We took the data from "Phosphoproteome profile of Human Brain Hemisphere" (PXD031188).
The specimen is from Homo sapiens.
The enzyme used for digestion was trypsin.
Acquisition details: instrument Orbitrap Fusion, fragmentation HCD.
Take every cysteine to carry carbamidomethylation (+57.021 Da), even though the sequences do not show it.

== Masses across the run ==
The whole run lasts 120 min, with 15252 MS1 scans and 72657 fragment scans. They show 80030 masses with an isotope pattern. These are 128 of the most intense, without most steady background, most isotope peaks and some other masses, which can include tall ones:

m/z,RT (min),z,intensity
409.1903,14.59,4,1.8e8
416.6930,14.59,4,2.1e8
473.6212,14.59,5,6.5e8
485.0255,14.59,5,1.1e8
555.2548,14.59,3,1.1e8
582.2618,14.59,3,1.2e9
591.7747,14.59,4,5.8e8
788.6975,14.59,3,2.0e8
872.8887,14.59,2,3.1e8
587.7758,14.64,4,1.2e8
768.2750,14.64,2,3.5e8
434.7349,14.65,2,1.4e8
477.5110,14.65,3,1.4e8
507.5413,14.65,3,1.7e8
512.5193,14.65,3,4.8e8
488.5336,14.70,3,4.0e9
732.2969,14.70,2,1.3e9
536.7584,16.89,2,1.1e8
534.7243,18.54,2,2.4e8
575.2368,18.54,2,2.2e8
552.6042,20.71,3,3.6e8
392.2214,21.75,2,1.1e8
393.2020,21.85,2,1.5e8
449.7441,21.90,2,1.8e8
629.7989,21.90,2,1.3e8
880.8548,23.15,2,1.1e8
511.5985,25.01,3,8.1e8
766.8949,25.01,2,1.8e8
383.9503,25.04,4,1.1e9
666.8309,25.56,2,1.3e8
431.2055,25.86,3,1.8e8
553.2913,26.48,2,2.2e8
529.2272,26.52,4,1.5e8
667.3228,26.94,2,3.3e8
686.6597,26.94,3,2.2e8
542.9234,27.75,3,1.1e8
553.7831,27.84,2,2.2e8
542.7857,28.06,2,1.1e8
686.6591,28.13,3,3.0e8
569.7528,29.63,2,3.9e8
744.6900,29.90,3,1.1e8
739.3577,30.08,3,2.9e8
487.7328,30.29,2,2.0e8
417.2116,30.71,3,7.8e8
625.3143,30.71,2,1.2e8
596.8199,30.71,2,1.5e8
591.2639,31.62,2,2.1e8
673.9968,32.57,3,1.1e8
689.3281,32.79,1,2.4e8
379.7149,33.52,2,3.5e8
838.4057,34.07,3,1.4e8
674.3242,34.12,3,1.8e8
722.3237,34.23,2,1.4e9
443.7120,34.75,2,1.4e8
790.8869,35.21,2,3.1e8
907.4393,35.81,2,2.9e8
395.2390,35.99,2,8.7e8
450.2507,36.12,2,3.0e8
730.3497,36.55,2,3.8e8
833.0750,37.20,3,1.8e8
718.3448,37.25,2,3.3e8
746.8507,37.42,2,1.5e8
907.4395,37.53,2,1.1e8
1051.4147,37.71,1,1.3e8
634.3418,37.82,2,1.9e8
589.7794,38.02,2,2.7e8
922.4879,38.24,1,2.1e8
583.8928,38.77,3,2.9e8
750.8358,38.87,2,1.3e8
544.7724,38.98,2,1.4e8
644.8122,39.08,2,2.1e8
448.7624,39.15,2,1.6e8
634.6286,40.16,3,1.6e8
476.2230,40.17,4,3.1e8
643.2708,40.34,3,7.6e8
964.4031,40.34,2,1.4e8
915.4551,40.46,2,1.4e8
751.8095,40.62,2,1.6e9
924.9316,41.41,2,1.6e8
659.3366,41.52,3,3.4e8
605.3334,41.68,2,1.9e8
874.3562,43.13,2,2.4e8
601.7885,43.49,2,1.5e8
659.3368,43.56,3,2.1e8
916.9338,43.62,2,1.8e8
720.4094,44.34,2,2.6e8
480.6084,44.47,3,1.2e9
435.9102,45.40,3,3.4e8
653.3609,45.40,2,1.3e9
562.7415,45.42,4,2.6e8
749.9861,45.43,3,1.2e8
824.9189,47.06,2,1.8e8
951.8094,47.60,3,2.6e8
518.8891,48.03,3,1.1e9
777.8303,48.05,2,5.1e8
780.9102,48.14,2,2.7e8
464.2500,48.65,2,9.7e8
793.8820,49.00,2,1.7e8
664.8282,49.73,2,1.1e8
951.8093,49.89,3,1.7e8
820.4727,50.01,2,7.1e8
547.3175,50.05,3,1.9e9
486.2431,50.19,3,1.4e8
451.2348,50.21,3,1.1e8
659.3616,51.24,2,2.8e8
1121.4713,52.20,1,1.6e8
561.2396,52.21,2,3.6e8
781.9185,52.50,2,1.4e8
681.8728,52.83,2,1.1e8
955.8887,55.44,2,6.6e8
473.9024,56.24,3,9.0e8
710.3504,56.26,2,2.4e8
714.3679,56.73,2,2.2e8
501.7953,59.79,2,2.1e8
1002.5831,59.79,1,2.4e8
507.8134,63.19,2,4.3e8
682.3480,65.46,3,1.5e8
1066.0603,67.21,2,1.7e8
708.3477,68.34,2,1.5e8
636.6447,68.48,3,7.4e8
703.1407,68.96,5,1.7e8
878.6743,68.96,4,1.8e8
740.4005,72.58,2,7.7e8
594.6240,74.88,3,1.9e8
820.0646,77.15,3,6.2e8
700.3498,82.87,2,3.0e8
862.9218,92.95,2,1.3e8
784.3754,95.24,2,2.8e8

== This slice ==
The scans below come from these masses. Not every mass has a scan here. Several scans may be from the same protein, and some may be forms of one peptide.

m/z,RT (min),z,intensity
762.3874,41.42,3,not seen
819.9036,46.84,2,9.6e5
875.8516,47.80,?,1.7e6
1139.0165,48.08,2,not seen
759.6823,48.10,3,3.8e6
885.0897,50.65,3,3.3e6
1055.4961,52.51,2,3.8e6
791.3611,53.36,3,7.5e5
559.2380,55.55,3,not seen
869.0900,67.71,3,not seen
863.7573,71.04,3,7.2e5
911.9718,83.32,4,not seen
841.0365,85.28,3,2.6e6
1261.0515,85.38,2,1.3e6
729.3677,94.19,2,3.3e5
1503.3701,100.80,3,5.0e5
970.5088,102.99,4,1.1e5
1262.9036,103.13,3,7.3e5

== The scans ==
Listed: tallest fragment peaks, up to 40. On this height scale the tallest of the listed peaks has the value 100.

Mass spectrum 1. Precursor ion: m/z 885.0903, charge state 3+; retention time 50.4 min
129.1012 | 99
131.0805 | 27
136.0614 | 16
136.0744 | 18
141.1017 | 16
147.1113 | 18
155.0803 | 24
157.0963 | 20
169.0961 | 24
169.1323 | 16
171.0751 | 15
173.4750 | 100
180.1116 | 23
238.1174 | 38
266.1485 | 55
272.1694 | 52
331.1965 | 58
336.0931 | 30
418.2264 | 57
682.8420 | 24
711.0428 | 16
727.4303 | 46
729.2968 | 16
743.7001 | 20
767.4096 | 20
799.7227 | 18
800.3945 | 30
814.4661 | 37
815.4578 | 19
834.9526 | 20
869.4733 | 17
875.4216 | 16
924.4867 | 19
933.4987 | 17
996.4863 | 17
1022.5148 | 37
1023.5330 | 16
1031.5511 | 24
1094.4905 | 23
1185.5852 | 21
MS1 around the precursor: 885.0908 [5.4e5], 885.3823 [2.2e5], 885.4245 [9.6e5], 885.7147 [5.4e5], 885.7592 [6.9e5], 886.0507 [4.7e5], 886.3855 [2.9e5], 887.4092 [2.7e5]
Fragment ions: 147.1113 (y1 +K), 331.1965 (y3 +PS), 418.2264 (y4 +S), 727.4303 (y7 +PLV), 814.4661 (y8 +S), 834.9526 (y16++), 336.0931 (b3 +S(ph)AP), 129.1012 (y1-H2O), 157.0963 (y3-H2O++), 869.4733 (y17-H3PO4++), 933.4987 (y18-H3PO4++), 1031.5511 (y20-H3PO4++), 238.1174 (b3-H3PO4)
Candidates:
- S(ph)APASPVQS(ph)PAKEAETKSPLVSPSK | 50%
- SAPAS(ph)PVQS(ph)PAKEAETKSPLVSPSK | 40%
The site of the modification is ambiguous.
Protein: Beta-adducin (ADD2, P35612)

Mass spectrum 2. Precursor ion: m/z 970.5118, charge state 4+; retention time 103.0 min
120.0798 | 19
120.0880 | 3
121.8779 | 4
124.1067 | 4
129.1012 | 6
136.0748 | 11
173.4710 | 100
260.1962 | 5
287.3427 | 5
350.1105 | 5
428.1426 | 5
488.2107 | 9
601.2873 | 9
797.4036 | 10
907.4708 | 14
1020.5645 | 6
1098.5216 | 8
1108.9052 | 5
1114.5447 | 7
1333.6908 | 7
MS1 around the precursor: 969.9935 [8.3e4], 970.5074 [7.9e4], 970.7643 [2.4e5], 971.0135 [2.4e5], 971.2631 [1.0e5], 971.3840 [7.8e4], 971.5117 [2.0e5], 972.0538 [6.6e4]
Fragment ions: 260.1962 (y2 +IK), 907.4708 (y8), 1020.5645 (y9 +L), 488.2107 (b4), 601.2873 (b5 +I), 797.4036 (b7 +PV), 1098.5216 (b9 +WD), 129.1012 (y1-H2O), 120.0798 (F immonium), 136.0748 (Y immonium)
Candidates:
- RTDDIPVWDQEFLKVDQGTLFELILAANYLDIK | 60%
Protein: S-phase kinase-associated protein 1 (SKP1, P63208), if the peptide is right

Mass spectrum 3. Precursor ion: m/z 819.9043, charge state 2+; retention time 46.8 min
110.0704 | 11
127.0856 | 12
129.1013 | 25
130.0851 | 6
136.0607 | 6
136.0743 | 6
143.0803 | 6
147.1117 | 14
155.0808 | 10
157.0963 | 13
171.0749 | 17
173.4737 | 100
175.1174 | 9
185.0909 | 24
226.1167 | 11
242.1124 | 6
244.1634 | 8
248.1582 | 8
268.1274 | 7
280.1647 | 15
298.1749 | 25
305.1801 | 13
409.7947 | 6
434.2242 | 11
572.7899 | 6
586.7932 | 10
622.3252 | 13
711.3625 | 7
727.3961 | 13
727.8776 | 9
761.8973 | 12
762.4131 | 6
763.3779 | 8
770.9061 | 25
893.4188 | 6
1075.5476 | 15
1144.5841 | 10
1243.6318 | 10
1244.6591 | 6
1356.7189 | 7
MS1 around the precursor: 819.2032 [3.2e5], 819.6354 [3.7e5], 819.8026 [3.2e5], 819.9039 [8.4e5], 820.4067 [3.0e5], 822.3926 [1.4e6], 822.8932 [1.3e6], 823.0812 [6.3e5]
Fragment ions: 147.1117 (y1 +K), 248.1582 (y2 +T), 305.1801 (y3 +G), 434.2242 (y4 +E), 763.3779 (y7 +SLE), 1075.5476 (y10 +PSK), 185.0909 (b2 +SP), 298.1749 (b3 +L), 129.1013 (y1-H2O), 130.0851 (y1-NH3), 1144.5841 (y11-H3PO4), 572.7899 (y11-H3PO4++), 1243.6318 (y12-H3PO4), 622.3252 (y12-H3PO4++), 1356.7189 (y13-H3PO4), 727.3961 (y14-H3PO4++), 280.1647 (b3-H2O), 157.0963 (a2), 770.9061 (precursor-H3PO4++)
Candidates:
- SPLVS(ph)PSKSLEEGTK | 98%
Protein: Beta-adducin (ADD2, P35612)

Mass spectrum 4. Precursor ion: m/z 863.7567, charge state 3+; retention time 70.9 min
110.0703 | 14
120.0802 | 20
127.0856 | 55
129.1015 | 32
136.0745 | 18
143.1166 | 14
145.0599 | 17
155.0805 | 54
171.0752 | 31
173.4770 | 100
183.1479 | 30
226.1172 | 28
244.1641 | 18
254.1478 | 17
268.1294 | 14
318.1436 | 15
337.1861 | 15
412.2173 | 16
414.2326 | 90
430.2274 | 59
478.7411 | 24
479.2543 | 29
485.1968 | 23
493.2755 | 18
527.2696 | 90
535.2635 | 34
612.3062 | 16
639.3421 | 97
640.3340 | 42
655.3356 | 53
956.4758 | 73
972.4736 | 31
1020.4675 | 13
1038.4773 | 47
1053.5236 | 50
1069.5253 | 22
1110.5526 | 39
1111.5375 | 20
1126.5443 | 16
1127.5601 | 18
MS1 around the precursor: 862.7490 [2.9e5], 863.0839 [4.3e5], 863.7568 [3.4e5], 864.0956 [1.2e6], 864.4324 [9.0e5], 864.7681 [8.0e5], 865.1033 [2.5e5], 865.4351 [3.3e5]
Fragment ions: 244.1641 (y2 +PK), 414.2326 (y4 +P(ox)G), 639.3421 (y7 +PGA), 956.4758 (y10 +P(ox)GF), 478.7411 (y10++), 1053.5236 (y11 +P), 527.2696 (y11++), 1110.5526 (y12 +G), 145.0599 (b2 +GS), 1038.4773 (b13), 129.1015 (y1-H2O), 485.1968 (b6-H2O), 1020.4675 (b13-H2O), 127.0856 (internal GP-CO), 155.0805 (internal GP), 171.0752 (internal GP(ox)), 226.1172 (internal GPA), 254.1478 (internal VGP), 268.1294 (internal GPP(ox)), 318.1436 (internal P(ox)GF), 120.0802 (F immonium)
Candidates:
- GSDGSVGPVGPAGP(ox)IGSAGPP(ox)GFPGAP(ox)GPK | 15%
- GSDGSVGPVGPAGP(ox)IGSAGPPGFP(ox)GAP(ox)GPK | 10%
- GSDGSVGPVGPAGPIGSAGPP(ox)GFP(ox)GAP(ox)GPK | 5%
The site of the modification is ambiguous.
Protein: Collagen alpha-2(I) chain (COL1A2, P08123), if the peptide is right

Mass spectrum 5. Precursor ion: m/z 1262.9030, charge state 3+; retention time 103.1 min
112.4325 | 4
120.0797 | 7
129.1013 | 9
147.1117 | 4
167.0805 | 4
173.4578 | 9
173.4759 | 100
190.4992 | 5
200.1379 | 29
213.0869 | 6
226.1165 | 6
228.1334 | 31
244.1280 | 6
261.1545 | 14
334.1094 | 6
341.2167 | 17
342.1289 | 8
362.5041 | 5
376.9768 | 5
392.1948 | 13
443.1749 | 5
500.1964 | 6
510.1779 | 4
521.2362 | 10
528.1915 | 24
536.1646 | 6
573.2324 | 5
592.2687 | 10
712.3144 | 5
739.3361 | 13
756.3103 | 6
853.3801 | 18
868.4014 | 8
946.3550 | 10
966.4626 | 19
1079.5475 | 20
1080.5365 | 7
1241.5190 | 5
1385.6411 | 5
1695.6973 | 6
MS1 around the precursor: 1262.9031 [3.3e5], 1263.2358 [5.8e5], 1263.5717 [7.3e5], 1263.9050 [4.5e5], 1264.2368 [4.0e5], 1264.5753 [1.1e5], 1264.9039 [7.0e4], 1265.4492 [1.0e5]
Fragment ions: 147.1117 (y1 +K), 261.1545 (y2 +N), 392.1948 (y3 +M), 521.2362 (y4 +E), 592.2687 (y5 +A), 739.3361 (y6 +F), 853.3801 (y7 +N), 966.4626 (y8 +L), 1079.5475 (y9 +L), 228.1334 (b2 +NI), 341.2167 (b3 +L), 868.4014 (b8), 129.1013 (y1-H2O), 244.1280 (y2-NH3), 200.1379 (a2), 213.0869 (internal PD), 342.1289 (internal PDE), 443.1749 (internal EPTD), 528.1915 (internal PDEGE), 120.0797 (F immonium)
Candidates:
- NILPDEGEPTDEETTGDISDSMDFVLLNFAEMNK | 90%
Protein: Vacuolar protein sorting-associated protein 35 (VPS35, Q96QK1)

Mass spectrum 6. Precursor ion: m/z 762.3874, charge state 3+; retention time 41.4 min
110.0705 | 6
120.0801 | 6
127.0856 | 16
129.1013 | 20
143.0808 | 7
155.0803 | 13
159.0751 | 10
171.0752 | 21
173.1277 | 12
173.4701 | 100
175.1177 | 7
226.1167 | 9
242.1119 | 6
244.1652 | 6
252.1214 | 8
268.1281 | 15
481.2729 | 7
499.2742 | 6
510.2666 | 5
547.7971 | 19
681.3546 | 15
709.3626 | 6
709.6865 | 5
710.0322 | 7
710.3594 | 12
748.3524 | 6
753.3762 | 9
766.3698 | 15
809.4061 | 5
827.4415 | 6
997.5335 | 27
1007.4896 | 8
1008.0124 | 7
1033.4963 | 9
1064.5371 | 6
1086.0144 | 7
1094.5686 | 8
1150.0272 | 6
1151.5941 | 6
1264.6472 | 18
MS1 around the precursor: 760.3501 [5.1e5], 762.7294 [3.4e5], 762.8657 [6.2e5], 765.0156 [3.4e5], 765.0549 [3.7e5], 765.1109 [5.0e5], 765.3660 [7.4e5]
Fragment ions: 175.1177 (y1 +R), 997.5335 (y10), 499.2742 (y10++), 547.7971 (y11++ +P), 1151.5941 (y12 +G), 1264.6472 (y13 +P(ox)), 681.3546 (y14++ +P), 753.3762 (y16++ +SG), 159.0751 (b2 +TG), 226.1167 (internal GPA), 242.1119 (internal GPS), 268.1281 (internal GPP(ox))
Candidates:
- TGPP(ox)GPSGISGPP(ox)GPP(ox)GPAGKEGLR | 30%
Protein: Collagen alpha-2(I) chain (COL1A2, P08123), if the peptide is right

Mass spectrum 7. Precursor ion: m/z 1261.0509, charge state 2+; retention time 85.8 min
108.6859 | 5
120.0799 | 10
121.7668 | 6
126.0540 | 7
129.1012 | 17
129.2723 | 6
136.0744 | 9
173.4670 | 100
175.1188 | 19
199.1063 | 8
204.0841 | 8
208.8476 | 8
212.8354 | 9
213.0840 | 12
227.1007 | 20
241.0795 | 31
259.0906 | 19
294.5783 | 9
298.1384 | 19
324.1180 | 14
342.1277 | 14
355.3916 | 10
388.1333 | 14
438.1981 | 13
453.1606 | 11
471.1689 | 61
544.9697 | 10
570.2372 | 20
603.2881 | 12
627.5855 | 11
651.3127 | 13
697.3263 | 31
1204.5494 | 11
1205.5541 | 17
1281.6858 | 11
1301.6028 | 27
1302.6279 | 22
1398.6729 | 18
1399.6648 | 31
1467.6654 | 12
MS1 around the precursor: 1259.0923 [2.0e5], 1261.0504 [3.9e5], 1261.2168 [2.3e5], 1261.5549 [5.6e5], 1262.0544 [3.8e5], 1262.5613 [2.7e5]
Fragment ions: 175.1188 (y1 +R), 697.3263 (y5), 651.3127 (y11++), 1398.6729 (y12 +P), 259.0906 (b2 +(ac)-SE), 388.1333 (b3 +E), 241.0795 (b2-H2O), 471.1689 (b4-H2O), 570.2372 (b5-H2O), 298.1384 (internal PEA), 120.0799 (F immonium), 136.0744 (Y immonium)
Candidates:
- (ac)-SEETVPEAAS(ph)PPPPQGQPYFDR | 85%
- (ac)-SEET(ph)VPEAASPPPPQGQPYFDR | 5%
The site of the modification is ambiguous.
Protein: Beta-adducin (ADD2, P35612)

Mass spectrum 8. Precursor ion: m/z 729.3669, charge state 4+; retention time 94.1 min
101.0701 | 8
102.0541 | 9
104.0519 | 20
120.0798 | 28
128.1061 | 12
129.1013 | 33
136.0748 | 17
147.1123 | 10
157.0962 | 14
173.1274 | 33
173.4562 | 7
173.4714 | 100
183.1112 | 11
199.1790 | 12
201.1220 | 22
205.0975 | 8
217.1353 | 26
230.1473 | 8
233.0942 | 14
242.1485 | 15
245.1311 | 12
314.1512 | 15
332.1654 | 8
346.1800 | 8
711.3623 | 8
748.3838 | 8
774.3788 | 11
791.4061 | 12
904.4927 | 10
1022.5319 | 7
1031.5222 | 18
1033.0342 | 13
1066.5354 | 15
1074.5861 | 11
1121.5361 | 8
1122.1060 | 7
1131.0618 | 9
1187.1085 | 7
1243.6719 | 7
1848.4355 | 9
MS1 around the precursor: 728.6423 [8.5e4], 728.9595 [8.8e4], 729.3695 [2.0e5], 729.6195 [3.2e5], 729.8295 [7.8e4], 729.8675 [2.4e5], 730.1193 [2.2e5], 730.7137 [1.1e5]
Fragment ions: 147.1123 (y1 +K), 791.4061 (y6), 904.4927 (y7 +I), 1074.5861 (y9 +GL), 1031.5222 (y17++), 201.1220 (b2 +VT), 332.1654 (b3 +M), 129.1013 (y1-H2O), 774.3788 (y6-NH3), 1022.5319 (y17-H2O++), 183.1112 (b2-H2O), 314.1512 (b3-H2O), 173.1274 (a2), 346.1800 (internal TMI), 101.0701 (Q immonium), 102.0541 (E immonium), 104.0519 (M immonium), 120.0798 (F immonium)
Candidates:
- VTMILQS(ph)PSFREELEGLIQEQMKK | 75%
- VTMILQSPS(ph)FREELEGLIQEQMKK | 15%
The site of the modification is ambiguous.
Protein: Beta-adducin (ADD2, P35612)

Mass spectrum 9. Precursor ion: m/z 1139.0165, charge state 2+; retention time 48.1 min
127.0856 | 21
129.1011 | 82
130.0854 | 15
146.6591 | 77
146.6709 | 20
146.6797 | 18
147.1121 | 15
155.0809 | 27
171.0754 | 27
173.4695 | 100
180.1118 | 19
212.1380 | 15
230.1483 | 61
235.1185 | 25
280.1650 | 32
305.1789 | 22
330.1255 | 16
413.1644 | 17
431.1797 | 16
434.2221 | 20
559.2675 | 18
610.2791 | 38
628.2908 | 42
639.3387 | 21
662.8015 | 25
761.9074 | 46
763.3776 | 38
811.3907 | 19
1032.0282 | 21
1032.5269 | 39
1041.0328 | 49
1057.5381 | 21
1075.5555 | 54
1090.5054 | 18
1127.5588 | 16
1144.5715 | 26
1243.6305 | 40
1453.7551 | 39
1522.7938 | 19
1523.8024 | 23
Compared with scan 3, the neutral mass is about 638.22 Da heavier. Shared peaks include scan 3's y1, y3, y4, y7 and y10.
Fragment ions: 147.1121 (y1 +K), 305.1789 (y3 +GT), 434.2221 (y4 +E), 763.3776 (y7 +SLE), 1075.5555 (y10 +PSK), 330.1255 (b3 +EAE), 431.1797 (b4 +T), 559.2675 (b5 +K), 129.1011 (y1-H2O), 130.0854 (y1-NH3), 230.1483 (y2-H2O), 1057.5381 (y10-H2O), 1144.5715 (y11-H3PO4), 1243.6305 (y12-H3PO4), 662.8015 (y12-NH3++), 413.1644 (b4-H2O), 628.2908 (b6-H3PO4)
Candidates:
- EAETKS(ph)PLVS(ph)PSKSLEEGTK | 98%
Protein: Beta-adducin (ADD2, P35612)

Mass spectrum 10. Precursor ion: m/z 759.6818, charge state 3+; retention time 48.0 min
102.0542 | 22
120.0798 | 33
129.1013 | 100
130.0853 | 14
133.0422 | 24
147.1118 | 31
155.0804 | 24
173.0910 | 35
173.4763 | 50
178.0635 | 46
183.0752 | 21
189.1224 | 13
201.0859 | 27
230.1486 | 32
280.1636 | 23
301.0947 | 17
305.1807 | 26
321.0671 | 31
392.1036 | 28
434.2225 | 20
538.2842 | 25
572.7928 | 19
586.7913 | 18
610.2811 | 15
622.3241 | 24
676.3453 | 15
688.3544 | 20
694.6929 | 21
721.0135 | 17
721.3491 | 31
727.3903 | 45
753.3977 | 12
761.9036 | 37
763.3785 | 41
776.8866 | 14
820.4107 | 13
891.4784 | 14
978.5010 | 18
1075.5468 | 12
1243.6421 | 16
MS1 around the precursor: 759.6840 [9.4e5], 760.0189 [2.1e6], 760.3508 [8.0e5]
The same neutral mass as scan 9, in a different charge state and at about the same time. The peaks in common include that scan's y1, y3, y4, y7 and y10.
Fragment ions: 147.1118 (y1 +K), 305.1807 (y3 +GT), 434.2225 (y4 +E), 676.3453 (y6 +LE), 763.3785 (y7 +S), 891.4784 (y8 +K), 978.5010 (y9 +S), 1075.5468 (y10 +P), 538.2842 (y10++), 201.0859 (b2 +EA), 129.1013 (y1-H2O), 130.0853 (y1-NH3), 230.1486 (y2-H2O), 572.7928 (y11-H3PO4++), 1243.6421 (y12-H3PO4), 622.3241 (y12-H3PO4++), 727.3903 (y14-H3PO4++), 183.0752 (b2-H2O), 102.0542 (a1), 173.0910 (a2)
Candidates:
- EAETKS(ph)PLVS(ph)PSKSLEEGTK | 85%
- EAET(ph)KSPLVS(ph)PSKSLEEGTK | 15%
The site of the modification is ambiguous.
Protein: Beta-adducin (ADD2, P35612)

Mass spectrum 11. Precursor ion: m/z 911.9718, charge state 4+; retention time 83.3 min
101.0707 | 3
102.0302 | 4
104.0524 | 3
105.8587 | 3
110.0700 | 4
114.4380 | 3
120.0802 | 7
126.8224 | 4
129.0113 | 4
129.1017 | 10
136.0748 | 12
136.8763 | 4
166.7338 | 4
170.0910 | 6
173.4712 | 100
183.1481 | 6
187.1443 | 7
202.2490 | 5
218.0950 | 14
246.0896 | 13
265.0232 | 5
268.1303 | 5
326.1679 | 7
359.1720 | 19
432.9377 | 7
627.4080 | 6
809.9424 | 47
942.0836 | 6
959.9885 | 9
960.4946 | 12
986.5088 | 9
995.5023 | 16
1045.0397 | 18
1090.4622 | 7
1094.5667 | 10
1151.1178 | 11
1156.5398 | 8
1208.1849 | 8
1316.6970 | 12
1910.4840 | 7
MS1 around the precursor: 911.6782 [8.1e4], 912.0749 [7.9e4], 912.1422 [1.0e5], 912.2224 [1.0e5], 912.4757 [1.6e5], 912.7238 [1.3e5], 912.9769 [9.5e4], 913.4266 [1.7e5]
Fragment ions: 809.9424 (y14++), 959.9885 (y17++ +AND), 995.5023 (y18++ +A), 1045.0397 (y19++ +V), 1094.5667 (y20++ +V), 1151.1178 (y21++ +L), 246.0896 (b2 +NM), 359.1720 (b3 +I), 986.5088 (y18-H2O++), 218.0950 (a2), 326.1679 (internal PLD), 101.0707 (Q immonium), 104.0524 (M immonium), 110.0700 (H immonium), 960.4946 (y17++ isotope)
Candidates:
- NMITGTAPLDGCILVVAANDGPMPQTREHLLLAR | 60%
Protein: Elongation factor Tu, mitochondrial (TUFM, P49411), if the peptide is right

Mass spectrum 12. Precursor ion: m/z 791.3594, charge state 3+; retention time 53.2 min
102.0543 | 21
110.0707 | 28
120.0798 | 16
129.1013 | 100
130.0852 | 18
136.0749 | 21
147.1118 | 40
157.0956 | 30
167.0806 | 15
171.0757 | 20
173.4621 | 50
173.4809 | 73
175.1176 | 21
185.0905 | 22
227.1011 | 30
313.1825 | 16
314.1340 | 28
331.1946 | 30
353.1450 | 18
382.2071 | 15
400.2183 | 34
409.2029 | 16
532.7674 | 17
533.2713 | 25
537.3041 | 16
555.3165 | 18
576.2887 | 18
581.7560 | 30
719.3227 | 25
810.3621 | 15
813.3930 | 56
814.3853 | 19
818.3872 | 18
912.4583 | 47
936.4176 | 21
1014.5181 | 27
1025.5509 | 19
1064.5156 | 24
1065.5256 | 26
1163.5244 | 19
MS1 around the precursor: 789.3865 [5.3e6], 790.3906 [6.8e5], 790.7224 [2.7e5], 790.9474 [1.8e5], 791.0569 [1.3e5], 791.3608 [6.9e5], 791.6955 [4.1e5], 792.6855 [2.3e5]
Fragment ions: 147.1118 (y1 +K), 331.1946 (y3 +PS), 810.3621 (y7), 185.0905 (b2 +SP), 314.1340 (b3 +E), 555.3165 (b5 +KI), 813.3930 (b7 +EE), 912.4583 (b8 +V), 1025.5509 (b9 +L), 129.1013 (y1-H2O), 130.0852 (y1-NH3), 313.1825 (y3-H2O), 400.2183 (y4-H3PO4), 936.4176 (y9-H3PO4), 581.7560 (y11-H3PO4++), 167.0806 (b2-H2O), 537.3041 (b5-H2O), 157.0956 (a2), 227.1011 (internal PE), 102.0543 (E immonium)
Candidates:
- SPEKIEEVLSPEGS(ph)PSKS(ph)PSK | 90%
- SPEKIEEVLSPEGSPS(ph)KS(ph)PSK | 5%
The site of the modification is ambiguous.
Protein: Gamma-adducin (ADD3, Q9UEY8)

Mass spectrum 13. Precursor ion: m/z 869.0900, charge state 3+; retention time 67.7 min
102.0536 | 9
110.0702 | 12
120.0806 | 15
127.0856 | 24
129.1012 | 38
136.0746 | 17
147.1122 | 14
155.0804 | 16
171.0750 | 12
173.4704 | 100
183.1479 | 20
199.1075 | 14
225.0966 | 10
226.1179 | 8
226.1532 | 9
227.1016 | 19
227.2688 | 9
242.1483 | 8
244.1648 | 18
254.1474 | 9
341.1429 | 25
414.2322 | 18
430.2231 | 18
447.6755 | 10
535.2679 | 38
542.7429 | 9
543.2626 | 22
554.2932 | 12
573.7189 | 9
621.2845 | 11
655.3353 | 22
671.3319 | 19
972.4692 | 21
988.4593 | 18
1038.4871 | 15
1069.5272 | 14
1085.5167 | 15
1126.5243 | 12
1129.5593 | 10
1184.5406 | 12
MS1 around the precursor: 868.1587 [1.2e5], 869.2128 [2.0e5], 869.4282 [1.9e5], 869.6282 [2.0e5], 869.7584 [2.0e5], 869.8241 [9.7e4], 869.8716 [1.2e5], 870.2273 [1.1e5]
Fragment ions: 147.1122 (y1 +K), 244.1648 (y2 +P), 414.2322 (y4 +P(ox)G), 655.3353 (y7 +P(ox)GA), 430.2231 (y9++ +GF), 972.4692 (y10 +P(ox)), 1069.5272 (y11 +P), 535.2679 (y11++), 671.3319 (y15++), 1038.4871 (b13), 129.1012 (y1-H2O), 226.1532 (y2-H2O), 199.1075 (y4-NH3++), 226.1179 (internal GPA), 254.1474 (internal VGP), 120.0806 (F immonium)
Candidates:
- GSDGSVGPVGPAGP(ox)IGSAGPP(ox)GFP(ox)GAP(ox)GPK | 25%
- GSDGSVGPVGPAGPIGSAGP(ox)P(ox)GFP(ox)GAP(ox)GPK | 5%
The site of the modification is ambiguous.
Protein: Collagen alpha-2(I) chain (COL1A2, P08123), if the peptide is right

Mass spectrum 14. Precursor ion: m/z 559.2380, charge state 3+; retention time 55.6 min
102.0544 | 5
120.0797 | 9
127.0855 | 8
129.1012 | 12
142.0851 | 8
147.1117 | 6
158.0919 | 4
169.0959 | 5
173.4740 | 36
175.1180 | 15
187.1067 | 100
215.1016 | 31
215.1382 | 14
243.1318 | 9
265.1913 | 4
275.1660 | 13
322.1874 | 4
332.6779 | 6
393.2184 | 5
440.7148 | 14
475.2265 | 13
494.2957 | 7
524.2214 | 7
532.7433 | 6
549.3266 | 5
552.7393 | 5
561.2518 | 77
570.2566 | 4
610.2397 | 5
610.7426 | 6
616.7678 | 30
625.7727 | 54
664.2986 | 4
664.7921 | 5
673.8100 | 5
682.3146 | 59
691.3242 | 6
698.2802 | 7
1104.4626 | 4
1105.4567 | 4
Fragment ions: 175.1180 (y1 +R), 322.1874 (y2 +F), 393.2184 (y3 +A), 549.3266 (y4 +R), 275.1660 (y4++), 332.6779 (y5++ +D), 440.7148 (y7++ +SE), 524.2214 (y8++ +S(ph)), 610.2397 (y10++ +GD), 215.1016 (b2 +DV), 158.0919 (y1-NH3), 475.2265 (y8-H3PO4++), 532.7433 (y9-H3PO4++), 561.2518 (y10-H3PO4++), 625.7727 (y11-H3PO4++), 682.3146 (y12-H3PO4++), 187.1067 (a2), 215.1382 (internal LE-CO), 243.1318 (internal LE), 102.0544 (E immonium), 120.0797 (F immonium), 610.7426 (y10++ isotope)
Candidates:
- DVLEGDS(ph)SEDRAFR | 95%
Protein: Brevican core protein (BCAN, Q96GW7)

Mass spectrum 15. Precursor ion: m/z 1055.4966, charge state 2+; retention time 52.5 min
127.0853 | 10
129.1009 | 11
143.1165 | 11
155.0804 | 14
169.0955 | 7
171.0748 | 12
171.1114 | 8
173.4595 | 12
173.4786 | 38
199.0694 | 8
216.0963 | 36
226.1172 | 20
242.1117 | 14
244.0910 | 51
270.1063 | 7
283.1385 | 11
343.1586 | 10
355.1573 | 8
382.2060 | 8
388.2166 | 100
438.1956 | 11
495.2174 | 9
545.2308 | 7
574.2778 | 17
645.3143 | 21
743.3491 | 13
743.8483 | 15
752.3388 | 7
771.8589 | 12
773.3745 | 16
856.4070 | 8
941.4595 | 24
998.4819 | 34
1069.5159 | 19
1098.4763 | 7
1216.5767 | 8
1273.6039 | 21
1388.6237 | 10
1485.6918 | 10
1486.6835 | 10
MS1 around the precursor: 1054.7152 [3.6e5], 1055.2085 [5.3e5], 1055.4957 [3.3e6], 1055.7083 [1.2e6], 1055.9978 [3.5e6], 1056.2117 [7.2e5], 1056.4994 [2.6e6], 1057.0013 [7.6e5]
Fragment ions: -
Candidates: none found

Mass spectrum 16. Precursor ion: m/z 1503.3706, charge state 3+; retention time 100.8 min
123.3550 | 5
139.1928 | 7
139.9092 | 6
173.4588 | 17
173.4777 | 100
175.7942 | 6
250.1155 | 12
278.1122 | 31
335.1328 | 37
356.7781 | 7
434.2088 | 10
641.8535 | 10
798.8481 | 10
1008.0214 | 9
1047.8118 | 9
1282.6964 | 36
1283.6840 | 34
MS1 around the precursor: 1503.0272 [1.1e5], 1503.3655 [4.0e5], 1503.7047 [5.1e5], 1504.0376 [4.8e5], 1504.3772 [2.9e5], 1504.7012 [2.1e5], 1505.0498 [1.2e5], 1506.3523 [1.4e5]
Fragment ions: 1282.6964 (y11), 641.8535 (y11++), 278.1122 (b2 +NY), 335.1328 (b3 +G), 434.2088 (b4 +V), 250.1155 (a2)
Candidates:
- NYGVVDPDDLYDVYCYAEDLNGELFLGDPPEKLTLEEAR as its M+1 isotope | 55%
- NYGVVDPDDLYDVYCYAEDLN(deam)GELFLGDPPEKLTLEEAR | 5%
The 1 Da shift has two readings: isotope or deamidation.
Protein: Brevican core protein (BCAN, Q96GW7), if the peptide is right

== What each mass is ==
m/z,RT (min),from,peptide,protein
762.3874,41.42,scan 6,TGPP(ox)GPSGISGPP(ox)GPP(ox)GPAGKEGLR (only a guess),"COL1A2, if the peptide is right"
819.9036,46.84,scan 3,SPLVS(ph)PSKSLEEGTK,ADD2
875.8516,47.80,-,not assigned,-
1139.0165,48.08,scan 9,EAETKS(ph)PLVS(ph)PSKSLEEGTK,ADD2
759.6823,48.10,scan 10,EAETKS(ph)PLVS(ph)PSKSLEEGTK (site uncertain),ADD2
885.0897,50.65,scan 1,S(ph)APASPVQS(ph)PAKEAETKSPLVSPSK (site uncertain),ADD2
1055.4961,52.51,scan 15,not assigned,-
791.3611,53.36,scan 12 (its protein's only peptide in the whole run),SPEKIEEVLSPEGS(ph)PSKS(ph)PSK (site uncertain),ADD3 (rests on one peptide)
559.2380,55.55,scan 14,DVLEGDS(ph)SEDRAFR,BCAN
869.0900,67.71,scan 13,GSDGSVGPVGPAGP(ox)IGSAGPP(ox)GFP(ox)GAP(ox)GPK (only a guess),"COL1A2, if the peptide is right"
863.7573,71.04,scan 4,GSDGSVGPVGPAGP(ox)IGSAGPP(ox)GFPGAP(ox)GPK (only a guess),"COL1A2, if the peptide is right"
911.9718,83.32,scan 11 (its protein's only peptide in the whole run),NMITGTAPLDGCILVVAANDGPMPQTREHLLLAR (uncertain),"TUFM, if the peptide is right (rests on one peptide)"
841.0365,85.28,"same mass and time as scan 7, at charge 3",(ac)-SEETVPEAAS(ph)PPPPQGQPYFDR (site uncertain),ADD2
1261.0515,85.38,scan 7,(ac)-SEETVPEAAS(ph)PPPPQGQPYFDR (site uncertain),ADD2
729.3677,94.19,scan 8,VTMILQS(ph)PSFREELEGLIQEQMKK (site uncertain),ADD2
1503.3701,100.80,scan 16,NYGVVDPDDLYDVYCYAEDLNGELFLGDPPEKLTLEEAR as its M+1 isotope (uncertain),"BCAN, if the peptide is right"
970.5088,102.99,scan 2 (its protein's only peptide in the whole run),RTDDIPVWDQEFLKVDQGTLFELILAANYLDIK (uncertain),"SKP1, if the peptide is right (rests on one peptide)"
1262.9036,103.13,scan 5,NILPDEGEPTDEETTGDISDSMDFVLLNFAEMNK,VPS35

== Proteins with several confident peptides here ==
- Scans 1, 3, 7, 8, 9 and 10: 5 peptides of Beta-adducin (ADD2, P35612). These scans cover residues 2-23, 54-77 and 596-627 of its 726 residues.